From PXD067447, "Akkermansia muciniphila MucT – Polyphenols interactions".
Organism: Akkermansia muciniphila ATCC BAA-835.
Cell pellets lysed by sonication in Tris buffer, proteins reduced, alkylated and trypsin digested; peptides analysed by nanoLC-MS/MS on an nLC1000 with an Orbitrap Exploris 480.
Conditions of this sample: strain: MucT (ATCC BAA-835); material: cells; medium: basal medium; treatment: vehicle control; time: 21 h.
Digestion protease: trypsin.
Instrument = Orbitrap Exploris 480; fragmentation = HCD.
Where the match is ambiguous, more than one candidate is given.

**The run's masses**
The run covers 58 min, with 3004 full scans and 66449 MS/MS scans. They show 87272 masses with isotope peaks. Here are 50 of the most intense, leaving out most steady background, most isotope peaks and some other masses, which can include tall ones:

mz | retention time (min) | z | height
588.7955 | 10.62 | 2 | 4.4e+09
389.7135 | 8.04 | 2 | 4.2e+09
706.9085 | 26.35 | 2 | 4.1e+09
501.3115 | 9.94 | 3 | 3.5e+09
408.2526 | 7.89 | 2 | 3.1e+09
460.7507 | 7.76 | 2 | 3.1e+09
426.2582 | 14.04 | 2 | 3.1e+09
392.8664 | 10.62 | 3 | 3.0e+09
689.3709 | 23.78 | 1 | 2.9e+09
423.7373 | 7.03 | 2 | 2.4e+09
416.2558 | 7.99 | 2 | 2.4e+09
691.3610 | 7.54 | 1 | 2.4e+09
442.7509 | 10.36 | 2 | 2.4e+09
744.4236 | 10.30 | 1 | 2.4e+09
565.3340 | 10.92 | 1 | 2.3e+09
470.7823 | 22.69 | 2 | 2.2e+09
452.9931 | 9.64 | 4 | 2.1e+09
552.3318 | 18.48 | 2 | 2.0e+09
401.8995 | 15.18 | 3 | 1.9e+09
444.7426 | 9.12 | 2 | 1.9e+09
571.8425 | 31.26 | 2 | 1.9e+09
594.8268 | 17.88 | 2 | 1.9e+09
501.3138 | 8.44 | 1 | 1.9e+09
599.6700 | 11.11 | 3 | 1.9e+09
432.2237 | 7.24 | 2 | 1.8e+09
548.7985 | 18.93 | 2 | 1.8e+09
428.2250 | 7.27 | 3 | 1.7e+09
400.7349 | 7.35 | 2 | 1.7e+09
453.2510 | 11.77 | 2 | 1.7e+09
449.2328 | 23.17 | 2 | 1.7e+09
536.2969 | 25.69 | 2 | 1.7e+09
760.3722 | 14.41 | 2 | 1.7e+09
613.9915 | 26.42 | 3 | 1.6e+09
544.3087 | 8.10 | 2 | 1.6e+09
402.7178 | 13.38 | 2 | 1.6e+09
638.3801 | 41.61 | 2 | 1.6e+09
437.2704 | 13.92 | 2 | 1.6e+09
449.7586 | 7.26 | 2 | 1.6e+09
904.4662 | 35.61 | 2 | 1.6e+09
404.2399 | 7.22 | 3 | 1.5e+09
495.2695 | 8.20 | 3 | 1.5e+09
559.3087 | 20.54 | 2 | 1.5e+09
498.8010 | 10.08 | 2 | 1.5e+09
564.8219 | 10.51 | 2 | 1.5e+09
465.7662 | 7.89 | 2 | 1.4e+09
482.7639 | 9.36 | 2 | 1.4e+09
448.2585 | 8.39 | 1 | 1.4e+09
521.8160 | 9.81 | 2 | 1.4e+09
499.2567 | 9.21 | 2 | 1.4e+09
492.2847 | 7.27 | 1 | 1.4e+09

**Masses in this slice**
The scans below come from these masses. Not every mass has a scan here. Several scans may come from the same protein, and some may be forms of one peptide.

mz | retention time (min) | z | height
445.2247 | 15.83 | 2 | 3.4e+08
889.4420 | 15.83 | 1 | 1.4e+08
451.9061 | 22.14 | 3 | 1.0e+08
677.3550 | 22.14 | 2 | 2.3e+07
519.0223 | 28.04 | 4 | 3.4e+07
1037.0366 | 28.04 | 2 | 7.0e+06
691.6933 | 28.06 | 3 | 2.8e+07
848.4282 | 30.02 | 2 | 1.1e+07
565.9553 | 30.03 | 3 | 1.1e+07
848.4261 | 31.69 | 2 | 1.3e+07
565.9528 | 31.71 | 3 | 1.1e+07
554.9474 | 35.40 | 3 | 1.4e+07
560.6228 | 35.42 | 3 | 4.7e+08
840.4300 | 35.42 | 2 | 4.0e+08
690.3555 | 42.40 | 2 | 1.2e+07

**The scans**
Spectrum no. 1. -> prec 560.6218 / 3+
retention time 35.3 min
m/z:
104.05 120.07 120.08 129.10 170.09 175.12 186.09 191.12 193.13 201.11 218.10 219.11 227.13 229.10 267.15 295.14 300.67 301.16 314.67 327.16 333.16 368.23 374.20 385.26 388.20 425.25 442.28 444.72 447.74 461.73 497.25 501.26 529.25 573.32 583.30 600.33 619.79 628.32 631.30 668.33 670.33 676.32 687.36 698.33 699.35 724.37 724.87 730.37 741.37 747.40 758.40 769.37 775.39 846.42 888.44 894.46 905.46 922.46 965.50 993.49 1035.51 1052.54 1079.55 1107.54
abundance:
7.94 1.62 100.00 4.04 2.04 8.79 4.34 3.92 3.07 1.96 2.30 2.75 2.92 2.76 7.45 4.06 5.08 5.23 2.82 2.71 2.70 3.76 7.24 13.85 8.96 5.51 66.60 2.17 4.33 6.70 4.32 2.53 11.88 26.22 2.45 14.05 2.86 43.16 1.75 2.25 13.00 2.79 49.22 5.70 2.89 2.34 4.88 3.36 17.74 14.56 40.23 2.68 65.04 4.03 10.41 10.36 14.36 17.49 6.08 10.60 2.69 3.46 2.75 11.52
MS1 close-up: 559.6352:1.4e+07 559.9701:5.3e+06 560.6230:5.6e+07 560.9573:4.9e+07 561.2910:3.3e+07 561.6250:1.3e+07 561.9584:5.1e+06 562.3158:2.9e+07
Suggested sequence: GSRPMVFFANMGPLR
Reliability: high
Explained peaks: y1 = 175.12, y3 = 385.26, y3++ = 193.13, y4 = 442.28, y5 = 573.32, y6 = 687.36, y7 = 758.40, y8 = 905.46, y9 = 1052.54, b3 = 301.16, b5 = 529.25, b6 = 628.32, b6++ = 314.67, b7 = 775.39, b7++ = 388.20, b8 = 922.46, b8++ = 461.73, b9 = 993.49, b9++ = 497.25, b10 = 1107.54, b11++ = 619.79, y3-NH3 = 368.23, y4-NH3 = 425.25, y6-NH3 = 670.33, y7-NH3 = 741.37, y8-NH3 = 888.44, y8-NH3++ = 444.72, y9-NH3 = 1035.51, a5 = 501.26, a6 = 600.33, a7 = 747.40, a8 = 894.46, a9 = 965.50, a10 = 1079.55, internal-AN = 186.09, internal-FA-CO = 191.12, internal-PM-CO = 201.11, internal-FA = 219.11, internal-PM = 229.10, internal-FF-CO = 267.15, internal-FF = 295.14, internal-FAN = 333.16, M immonium = 104.05, F immonium = 120.08

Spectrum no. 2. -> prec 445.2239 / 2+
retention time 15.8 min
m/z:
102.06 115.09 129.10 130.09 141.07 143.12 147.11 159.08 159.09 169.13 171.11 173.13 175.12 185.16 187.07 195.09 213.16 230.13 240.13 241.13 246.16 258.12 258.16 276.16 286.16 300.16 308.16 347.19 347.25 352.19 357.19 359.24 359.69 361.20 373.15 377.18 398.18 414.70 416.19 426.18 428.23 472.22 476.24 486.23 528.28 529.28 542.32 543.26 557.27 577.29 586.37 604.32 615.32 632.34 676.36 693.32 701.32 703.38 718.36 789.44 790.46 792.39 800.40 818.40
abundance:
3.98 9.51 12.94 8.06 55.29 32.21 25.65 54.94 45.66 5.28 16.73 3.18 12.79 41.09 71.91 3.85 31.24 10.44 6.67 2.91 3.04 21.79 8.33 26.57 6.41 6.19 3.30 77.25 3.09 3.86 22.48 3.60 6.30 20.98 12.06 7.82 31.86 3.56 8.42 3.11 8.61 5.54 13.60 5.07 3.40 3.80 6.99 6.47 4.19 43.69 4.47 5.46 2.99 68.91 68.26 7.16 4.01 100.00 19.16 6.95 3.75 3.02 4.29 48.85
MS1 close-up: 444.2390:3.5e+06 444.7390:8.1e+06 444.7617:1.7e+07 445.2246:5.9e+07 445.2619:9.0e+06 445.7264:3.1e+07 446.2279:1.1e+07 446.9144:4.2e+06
Suggested sequence: ADAWVAEK
Reliability: high
Explained peaks: y1 = 147.11, y2 = 276.16, y3 = 347.19, y5 = 632.34, y6 = 703.38, y6++ = 352.19, y7 = 818.40, b2 = 187.07, b5 = 543.26, y1-H2O = 129.10, y1-NH3 = 130.09, y5-NH3 = 615.32, y5-NH3++ = 308.16, y7-H2O = 800.40, b4-H2O = 426.18, a2 = 159.08, internal-VA-CO = 143.12, internal-VA = 171.11, internal-WV = 286.16, internal-VAE = 300.16, internal-AWV = 357.19, internal-DAW = 373.15, internal-AWVA = 428.23, internal-DAWV = 472.22, internal-WVAE = 486.23, E immonium = 102.06, W immonium = 159.09

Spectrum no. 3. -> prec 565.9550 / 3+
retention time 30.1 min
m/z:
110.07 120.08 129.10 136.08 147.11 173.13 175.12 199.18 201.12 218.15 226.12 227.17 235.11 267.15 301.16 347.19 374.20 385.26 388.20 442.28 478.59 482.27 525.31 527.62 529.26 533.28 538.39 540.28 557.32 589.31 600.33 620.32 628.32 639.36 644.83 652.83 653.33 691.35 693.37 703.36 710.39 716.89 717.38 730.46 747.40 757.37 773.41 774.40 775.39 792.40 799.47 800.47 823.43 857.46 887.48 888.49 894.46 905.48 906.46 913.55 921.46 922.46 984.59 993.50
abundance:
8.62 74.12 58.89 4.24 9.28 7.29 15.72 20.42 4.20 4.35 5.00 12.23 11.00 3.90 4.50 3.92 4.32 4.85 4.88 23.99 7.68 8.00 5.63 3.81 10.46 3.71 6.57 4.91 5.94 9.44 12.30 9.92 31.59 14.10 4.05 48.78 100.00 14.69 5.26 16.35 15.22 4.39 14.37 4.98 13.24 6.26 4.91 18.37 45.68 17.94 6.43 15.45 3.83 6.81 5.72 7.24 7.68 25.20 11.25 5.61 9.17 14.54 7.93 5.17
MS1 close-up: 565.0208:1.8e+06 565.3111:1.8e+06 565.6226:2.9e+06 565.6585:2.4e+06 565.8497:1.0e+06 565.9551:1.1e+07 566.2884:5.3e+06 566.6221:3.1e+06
Compared with scan 1, the neutral mass is about 16.00 Da heavier. Recurring here: scan 1's b6, b7, b7++, b8, b9, y1, y3 and y4. Moved by the same mass: scan 1's y5 to 589.31, y6 to 703.36, y7 to 774.40, y8 to 921.46.
Suggested sequence: GSRPMVFFANM[Oxidation]GPLR
Reliability: high
Explained peaks: y1 = 175.12, y3 = 385.26, y4 = 442.28, y5 = 589.31, y6 = 703.36, y7 = 774.40, y8 = 921.46, b3 = 301.16, b5 = 529.26, b6 = 628.32, b7 = 775.39, b7++ = 388.20, b8 = 922.46, b9 = 993.50, y5-CH4SO = 525.31, y6-CH4SO = 639.36, y7-CH4SO = 710.39, y8-CH4SO = 857.46, a6 = 600.33, a7 = 747.40, a8 = 894.46, F immonium = 120.08

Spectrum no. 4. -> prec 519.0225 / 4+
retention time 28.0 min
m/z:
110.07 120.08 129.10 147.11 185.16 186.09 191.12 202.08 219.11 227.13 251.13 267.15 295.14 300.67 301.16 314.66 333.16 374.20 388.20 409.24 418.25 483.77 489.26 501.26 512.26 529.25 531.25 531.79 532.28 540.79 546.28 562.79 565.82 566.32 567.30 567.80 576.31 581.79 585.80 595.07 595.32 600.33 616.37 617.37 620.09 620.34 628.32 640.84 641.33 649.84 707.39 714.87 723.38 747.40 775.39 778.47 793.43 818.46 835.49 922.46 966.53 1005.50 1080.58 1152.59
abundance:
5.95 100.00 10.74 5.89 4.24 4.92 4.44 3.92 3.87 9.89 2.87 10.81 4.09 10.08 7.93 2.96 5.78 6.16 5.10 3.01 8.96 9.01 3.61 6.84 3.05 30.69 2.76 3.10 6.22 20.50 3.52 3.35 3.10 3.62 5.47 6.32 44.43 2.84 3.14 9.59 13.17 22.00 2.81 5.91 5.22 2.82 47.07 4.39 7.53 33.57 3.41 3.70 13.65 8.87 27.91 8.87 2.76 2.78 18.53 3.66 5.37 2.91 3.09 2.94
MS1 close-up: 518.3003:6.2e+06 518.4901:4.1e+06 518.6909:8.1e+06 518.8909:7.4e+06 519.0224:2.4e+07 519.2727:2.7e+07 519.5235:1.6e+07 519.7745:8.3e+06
Compared with scan 1, the neutral mass is about 393.22 Da heavier. Recurring here: that scan's b3, b5, b6, b6++, b7, b7++ and b8. Shifted by that mass: scan 1's y3 to 778.47 (y6 here), y4 to 835.49 (y7 here), y5 to 966.53 (y8 here), y6 to 1080.58 (y9 here).
Suggested sequence: GSRPMVFFANMGPLRQHK
Reliability: high
Explained peaks: y1 = 147.11, y6 = 778.47, y7 = 835.49, y7++ = 418.25, y8 = 966.53, y8++ = 483.77, y9 = 1080.58, y9++ = 540.79, y10++ = 576.31, y11++ = 649.84, y12++ = 723.38, b3 = 301.16, b5 = 529.25, b6 = 628.32, b6++ = 314.66, b7 = 775.39, b7++ = 388.20, b8 = 922.46, y1-H2O = 129.10, y7-NH3 = 818.46, y9-NH3++ = 532.28, y10-NH3++ = 567.80, y11-NH3++ = 641.33, y12-NH3++ = 714.87, a5 = 501.26, a6 = 600.33, a7 = 747.40, internal-AN = 186.09, internal-FA-CO = 191.12, internal-FA = 219.11, internal-FF-CO = 267.15, internal-FF = 295.14, internal-FAN = 333.16, H immonium = 110.07, F immonium = 120.08

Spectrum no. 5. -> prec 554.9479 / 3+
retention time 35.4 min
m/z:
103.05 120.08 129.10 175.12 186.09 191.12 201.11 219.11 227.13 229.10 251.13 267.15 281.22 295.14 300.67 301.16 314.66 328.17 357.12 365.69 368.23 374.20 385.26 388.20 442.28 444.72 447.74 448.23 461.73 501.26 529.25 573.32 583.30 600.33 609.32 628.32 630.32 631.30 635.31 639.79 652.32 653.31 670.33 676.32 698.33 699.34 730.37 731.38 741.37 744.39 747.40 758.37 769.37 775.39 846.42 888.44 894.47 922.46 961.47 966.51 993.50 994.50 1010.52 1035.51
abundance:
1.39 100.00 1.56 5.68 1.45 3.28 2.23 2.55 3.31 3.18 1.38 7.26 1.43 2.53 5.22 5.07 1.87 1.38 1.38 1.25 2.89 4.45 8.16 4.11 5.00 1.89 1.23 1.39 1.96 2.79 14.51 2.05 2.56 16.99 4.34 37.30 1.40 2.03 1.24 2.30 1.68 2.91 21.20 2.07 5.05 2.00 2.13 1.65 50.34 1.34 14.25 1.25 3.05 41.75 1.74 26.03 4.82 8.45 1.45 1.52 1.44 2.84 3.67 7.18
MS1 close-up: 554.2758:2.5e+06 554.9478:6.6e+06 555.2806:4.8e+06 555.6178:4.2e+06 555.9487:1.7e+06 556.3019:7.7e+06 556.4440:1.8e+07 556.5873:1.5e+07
Against scan 1, this peptide measures about 17.02 Da lighter. The peaks in common include that scan's b7++, b8, b8++, b9, y1, y3, y4 and y5. Shifted by that mass: scan 1's y6 to 670.33, y7 to 741.37, y8 to 888.44, y9 to 1035.51.
Suggested sequence: GSRPMVFFAN[Ammonia-loss]MGPLR
Reliability: fairly high
Explained peaks: y1 = 175.12, y3 = 385.26, y4 = 442.28, y5 = 573.32, y6 = 670.33, y7 = 741.37, y8 = 888.44, y8++ = 444.72, y9 = 1035.51, b3 = 301.16, b5 = 529.25, b6 = 628.32, b6++ = 314.66, b7 = 775.39, b7++ = 388.20, b8 = 922.46, b8++ = 461.73, b9 = 993.50, b12++ = 639.79, y3-NH3 = 368.23, y6-NH3 = 653.31, b7-NH3 = 758.37, a5 = 501.26, a6 = 600.33, a7 = 747.40, a8 = 894.47, internal-FA-CO = 191.12, internal-PM-CO = 201.11, internal-FA = 219.11, internal-PM = 229.10, internal-FF-CO = 267.15, internal-FF = 295.14, internal-PMV = 328.17, internal-AN[Ammonia-loss]MG = 357.12, F immonium = 120.08

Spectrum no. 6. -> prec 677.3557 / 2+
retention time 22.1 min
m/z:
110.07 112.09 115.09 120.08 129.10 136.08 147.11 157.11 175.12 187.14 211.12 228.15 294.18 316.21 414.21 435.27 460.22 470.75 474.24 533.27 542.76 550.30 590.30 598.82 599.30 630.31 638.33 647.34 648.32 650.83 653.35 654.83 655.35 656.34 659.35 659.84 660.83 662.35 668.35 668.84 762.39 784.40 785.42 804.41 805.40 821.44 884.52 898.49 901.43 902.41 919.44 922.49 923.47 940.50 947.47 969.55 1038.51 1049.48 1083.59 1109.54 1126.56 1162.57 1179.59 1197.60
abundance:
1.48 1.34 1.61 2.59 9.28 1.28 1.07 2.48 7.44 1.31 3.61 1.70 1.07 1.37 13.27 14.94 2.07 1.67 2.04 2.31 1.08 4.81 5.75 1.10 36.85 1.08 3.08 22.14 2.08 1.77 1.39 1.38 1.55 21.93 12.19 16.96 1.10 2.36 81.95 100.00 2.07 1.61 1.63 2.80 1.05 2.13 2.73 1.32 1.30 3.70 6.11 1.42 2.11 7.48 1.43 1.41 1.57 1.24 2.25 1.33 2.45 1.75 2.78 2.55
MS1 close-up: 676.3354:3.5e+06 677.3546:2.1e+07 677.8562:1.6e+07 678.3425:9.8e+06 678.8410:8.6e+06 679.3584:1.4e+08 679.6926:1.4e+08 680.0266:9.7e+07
Suggested sequence: ARADFSRDFLR
Reliability: high
Explained peaks: y1 = 175.12, y3 = 435.27, y4 = 550.30, y7 = 940.50, y7++ = 470.75, y9 = 1126.56, b2 = 228.15, b4 = 414.21, b7 = 804.41, b8 = 919.44, b8++ = 460.22, b10 = 1179.59, b10++ = 590.30, y1-H2O = 157.11, y4-NH3 = 533.27, y7-H2O = 922.49, y7-NH3 = 923.47, y9-NH3 = 1109.54, b2-NH3 = 211.12, b8-H2O = 901.43, b8-NH3 = 902.41, b9-NH3 = 1049.48, b10-NH3 = 1162.57, parent-H2O++ = 668.35, parent-NH3++ = 668.84, R-NH3 immonium = 112.09, F immonium = 120.08

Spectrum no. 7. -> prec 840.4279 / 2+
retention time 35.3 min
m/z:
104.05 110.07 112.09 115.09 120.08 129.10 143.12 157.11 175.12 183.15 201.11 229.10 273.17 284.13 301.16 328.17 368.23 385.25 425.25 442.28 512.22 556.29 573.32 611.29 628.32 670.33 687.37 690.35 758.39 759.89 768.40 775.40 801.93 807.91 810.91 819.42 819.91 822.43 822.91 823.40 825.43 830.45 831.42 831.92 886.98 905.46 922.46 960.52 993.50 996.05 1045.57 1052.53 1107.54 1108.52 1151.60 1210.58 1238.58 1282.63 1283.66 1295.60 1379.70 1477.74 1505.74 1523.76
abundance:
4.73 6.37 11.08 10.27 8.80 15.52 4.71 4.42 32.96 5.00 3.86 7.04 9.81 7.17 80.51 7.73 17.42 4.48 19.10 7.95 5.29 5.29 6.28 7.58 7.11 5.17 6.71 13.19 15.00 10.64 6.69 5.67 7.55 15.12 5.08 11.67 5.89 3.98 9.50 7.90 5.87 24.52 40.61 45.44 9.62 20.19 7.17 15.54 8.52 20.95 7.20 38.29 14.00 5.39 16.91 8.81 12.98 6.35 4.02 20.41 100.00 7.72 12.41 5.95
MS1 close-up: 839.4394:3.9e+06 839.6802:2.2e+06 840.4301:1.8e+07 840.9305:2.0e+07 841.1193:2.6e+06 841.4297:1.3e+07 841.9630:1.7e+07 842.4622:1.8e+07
The same neutral mass as scan 1, in a different charge state and at about the same time. Shared peaks include that scan's y1, y3, y4, y5, y6, y7, y8 and y9.
Suggested sequence: GSRPMVFFANMGPLR
Reliability: high
Explained peaks: y1 = 175.12, y3 = 385.25, y4 = 442.28, y5 = 573.32, y6 = 687.37, y7 = 758.39, y8 = 905.46, y9 = 1052.53, y10 = 1151.60, y11 = 1282.63, y12 = 1379.70, y12++ = 690.35, y13++ = 768.40, b3 = 301.16, b6 = 628.32, b7 = 775.40, b8 = 922.46, b9 = 993.50, b10 = 1107.54, b11 = 1238.58, b12 = 1295.60, b14 = 1505.74, y1-H2O = 157.11, y3-NH3 = 368.23, y4-NH3 = 425.25, y5-NH3 = 556.29, y6-NH3 = 670.33, y13-NH3++ = 759.89, b3-NH3 = 284.13, b5-NH3 = 512.22, b6-NH3 = 611.29, a3 = 273.17, a11 = 1210.58, a14 = 1477.74, parent-H2O++ = 831.42, parent-NH3++ = 831.92, internal-PM-CO = 201.11, internal-PM = 229.10, internal-PMV = 328.17, M immonium = 104.05, R-NH3 immonium = 112.09, F immonium = 120.08

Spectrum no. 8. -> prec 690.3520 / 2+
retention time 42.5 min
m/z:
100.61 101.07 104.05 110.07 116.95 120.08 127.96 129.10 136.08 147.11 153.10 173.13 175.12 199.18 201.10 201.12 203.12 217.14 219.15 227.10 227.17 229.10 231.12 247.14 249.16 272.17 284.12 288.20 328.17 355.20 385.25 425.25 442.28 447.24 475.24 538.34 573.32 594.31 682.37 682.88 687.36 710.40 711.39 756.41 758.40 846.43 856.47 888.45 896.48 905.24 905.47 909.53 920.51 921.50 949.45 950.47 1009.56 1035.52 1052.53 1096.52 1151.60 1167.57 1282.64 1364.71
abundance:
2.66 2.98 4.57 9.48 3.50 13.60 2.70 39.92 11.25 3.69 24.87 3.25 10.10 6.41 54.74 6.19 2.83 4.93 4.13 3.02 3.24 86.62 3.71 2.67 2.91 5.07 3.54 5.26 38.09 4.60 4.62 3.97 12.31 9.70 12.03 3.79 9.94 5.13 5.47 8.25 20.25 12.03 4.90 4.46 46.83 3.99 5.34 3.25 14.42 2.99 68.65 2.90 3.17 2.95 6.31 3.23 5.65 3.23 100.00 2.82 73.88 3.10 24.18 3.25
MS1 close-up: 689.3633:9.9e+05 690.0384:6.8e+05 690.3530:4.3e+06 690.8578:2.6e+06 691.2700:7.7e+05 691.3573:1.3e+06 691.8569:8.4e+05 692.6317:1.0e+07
Against scan 7, this peptide measures about 300.15 Da lighter. The peaks in common include scan 7's y4, y5, y6, y7, y8, y9, y10 and y11. Shifted by that mass: scan 7's b6 to 328.17 (b3 here), b7 to 475.24 (b4 here).
Suggested sequence: PMVFFANMGPLR
Reliability: high
Explained peaks: y1 = 175.12, y2 = 288.20, y3 = 385.25, y4 = 442.28, y5 = 573.32, y6 = 687.36, y7 = 758.40, y8 = 905.47, y9 = 1052.53, y10 = 1151.60, y11 = 1282.64, b2 = 229.10, b3 = 328.17, b4 = 475.24, y4-NH3 = 425.25, y9-NH3 = 1035.52, a2 = 201.10, a4 = 447.24, internal-MV-CO = 203.12, internal-VF-CO = 219.15, internal-MV = 231.12, internal-VF = 247.14, M immonium = 104.05, F immonium = 120.08

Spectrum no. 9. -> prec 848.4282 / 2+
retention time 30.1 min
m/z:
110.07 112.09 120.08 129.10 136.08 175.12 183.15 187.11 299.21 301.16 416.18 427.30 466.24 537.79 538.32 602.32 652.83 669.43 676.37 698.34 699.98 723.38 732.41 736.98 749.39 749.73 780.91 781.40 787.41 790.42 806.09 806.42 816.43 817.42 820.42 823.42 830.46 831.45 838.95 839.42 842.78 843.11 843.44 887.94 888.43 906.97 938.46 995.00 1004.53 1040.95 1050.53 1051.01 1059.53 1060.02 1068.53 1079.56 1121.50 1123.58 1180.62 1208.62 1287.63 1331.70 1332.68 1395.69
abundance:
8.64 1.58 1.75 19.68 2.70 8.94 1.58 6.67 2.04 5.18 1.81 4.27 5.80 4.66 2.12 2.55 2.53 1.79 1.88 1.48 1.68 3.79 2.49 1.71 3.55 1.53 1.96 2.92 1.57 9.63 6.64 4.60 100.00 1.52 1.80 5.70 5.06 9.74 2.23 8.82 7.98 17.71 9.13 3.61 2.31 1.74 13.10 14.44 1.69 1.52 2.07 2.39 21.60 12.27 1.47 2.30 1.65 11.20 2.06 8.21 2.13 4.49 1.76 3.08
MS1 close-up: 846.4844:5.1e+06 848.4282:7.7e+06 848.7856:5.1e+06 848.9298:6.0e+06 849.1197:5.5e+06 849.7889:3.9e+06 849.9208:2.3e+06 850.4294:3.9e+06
Suggested sequence: GSRPMVFFANM[Oxidation]GPLR
Reliability: low
Close rivals: GSRPM[Oxidation]VFFANMGPLR (very low)
These differ only in where the modification sits.
Explained peaks for the first candidate: y1 = 175.12, y9 = 1068.53, y12 = 1395.69, y12++ = 698.34, b3 = 301.16, y9-CH4SO = 1004.53, y12-CH4SO = 1331.70, parent-CH4SO++ = 816.43, parent-H2O++ = 839.42, R-NH3 immonium = 112.09, F immonium = 120.08

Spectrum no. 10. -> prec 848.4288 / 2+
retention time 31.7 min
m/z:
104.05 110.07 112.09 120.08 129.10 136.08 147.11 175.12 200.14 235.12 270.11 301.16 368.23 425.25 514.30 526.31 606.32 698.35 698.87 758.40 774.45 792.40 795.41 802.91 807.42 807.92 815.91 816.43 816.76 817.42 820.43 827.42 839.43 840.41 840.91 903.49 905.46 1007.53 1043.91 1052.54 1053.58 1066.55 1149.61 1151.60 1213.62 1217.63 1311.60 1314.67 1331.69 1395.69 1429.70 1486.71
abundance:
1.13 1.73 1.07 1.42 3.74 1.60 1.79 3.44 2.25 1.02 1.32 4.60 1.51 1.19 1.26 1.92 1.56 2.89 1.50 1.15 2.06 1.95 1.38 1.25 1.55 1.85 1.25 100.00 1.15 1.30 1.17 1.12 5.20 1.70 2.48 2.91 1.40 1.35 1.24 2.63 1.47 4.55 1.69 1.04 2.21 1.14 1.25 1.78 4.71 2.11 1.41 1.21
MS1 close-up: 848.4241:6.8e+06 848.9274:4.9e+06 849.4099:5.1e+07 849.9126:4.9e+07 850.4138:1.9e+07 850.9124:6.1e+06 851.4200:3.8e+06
Relative to scan 1, this peptide measures about 16.00 Da heavier. Shared peaks include that scan's b3, y1, y7, y8 and y9.
Suggested sequence: GSRPM[Oxidation]VFFANMGPLR
Reliability: high
Explained peaks: y1 = 175.12, y7 = 758.40, y8 = 905.46, y9 = 1052.54, y10 = 1151.60, y12 = 1395.69, y12++ = 698.35, b3 = 301.16, b12 = 1311.60, y3-NH3 = 368.23, y4-NH3 = 425.25, y12-CH4SO = 1331.69, parent-CH4SO++ = 816.43, parent-H2O++ = 839.43, M immonium = 104.05, R-NH3 immonium = 112.09, F immonium = 120.08

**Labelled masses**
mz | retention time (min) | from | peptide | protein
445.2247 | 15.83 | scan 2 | ADAWVAEK | Methylmalonyl-CoA mutase (B2UNS9)
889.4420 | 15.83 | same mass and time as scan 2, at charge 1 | ADAWVAEK | Methylmalonyl-CoA mutase (B2UNS9)
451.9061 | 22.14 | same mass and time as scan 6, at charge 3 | ARADFSRDFLR | Methylmalonyl-CoA mutase (B2UNS9)
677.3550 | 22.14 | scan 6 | ARADFSRDFLR | Methylmalonyl-CoA mutase (B2UNS9)
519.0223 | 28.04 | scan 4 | GSRPMVFFANMGPLRQHK | Methylmalonyl-CoA mutase (B2UNS9)
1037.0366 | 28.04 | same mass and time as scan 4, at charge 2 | GSRPMVFFANMGPLRQHK | Methylmalonyl-CoA mutase (B2UNS9)
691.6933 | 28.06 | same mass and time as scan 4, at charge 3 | GSRPMVFFANMGPLRQHK | Methylmalonyl-CoA mutase (B2UNS9)
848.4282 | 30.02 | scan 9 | GSRPMVFFANM[Oxidation]GPLR (only a guess) | Methylmalonyl-CoA mutase (B2UNS9), if the peptide is right
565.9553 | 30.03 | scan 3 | GSRPMVFFANM[Oxidation]GPLR | Methylmalonyl-CoA mutase (B2UNS9)
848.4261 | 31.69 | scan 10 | GSRPM[Oxidation]VFFANMGPLR | Methylmalonyl-CoA mutase (B2UNS9)
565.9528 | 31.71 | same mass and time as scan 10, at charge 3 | GSRPM[Oxidation]VFFANMGPLR | Methylmalonyl-CoA mutase (B2UNS9)
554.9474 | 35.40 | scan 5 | GSRPMVFFAN[Ammonia-loss]MGPLR | Methylmalonyl-CoA mutase (B2UNS9)
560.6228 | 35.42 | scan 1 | GSRPMVFFANMGPLR | Methylmalonyl-CoA mutase (B2UNS9)
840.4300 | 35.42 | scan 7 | GSRPMVFFANMGPLR | Methylmalonyl-CoA mutase (B2UNS9)
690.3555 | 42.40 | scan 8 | PMVFFANMGPLR | Methylmalonyl-CoA mutase (B2UNS9)

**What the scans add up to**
- Scans 1, 2, 3, 4, 5, 6, 7, 8 and 10: 5 peptides of Methylmalonyl-CoA mutase (Amuc_1984, B2UNS9). These scans cover residues 548-584 of its 684 residues. Scan 9 may belong here too.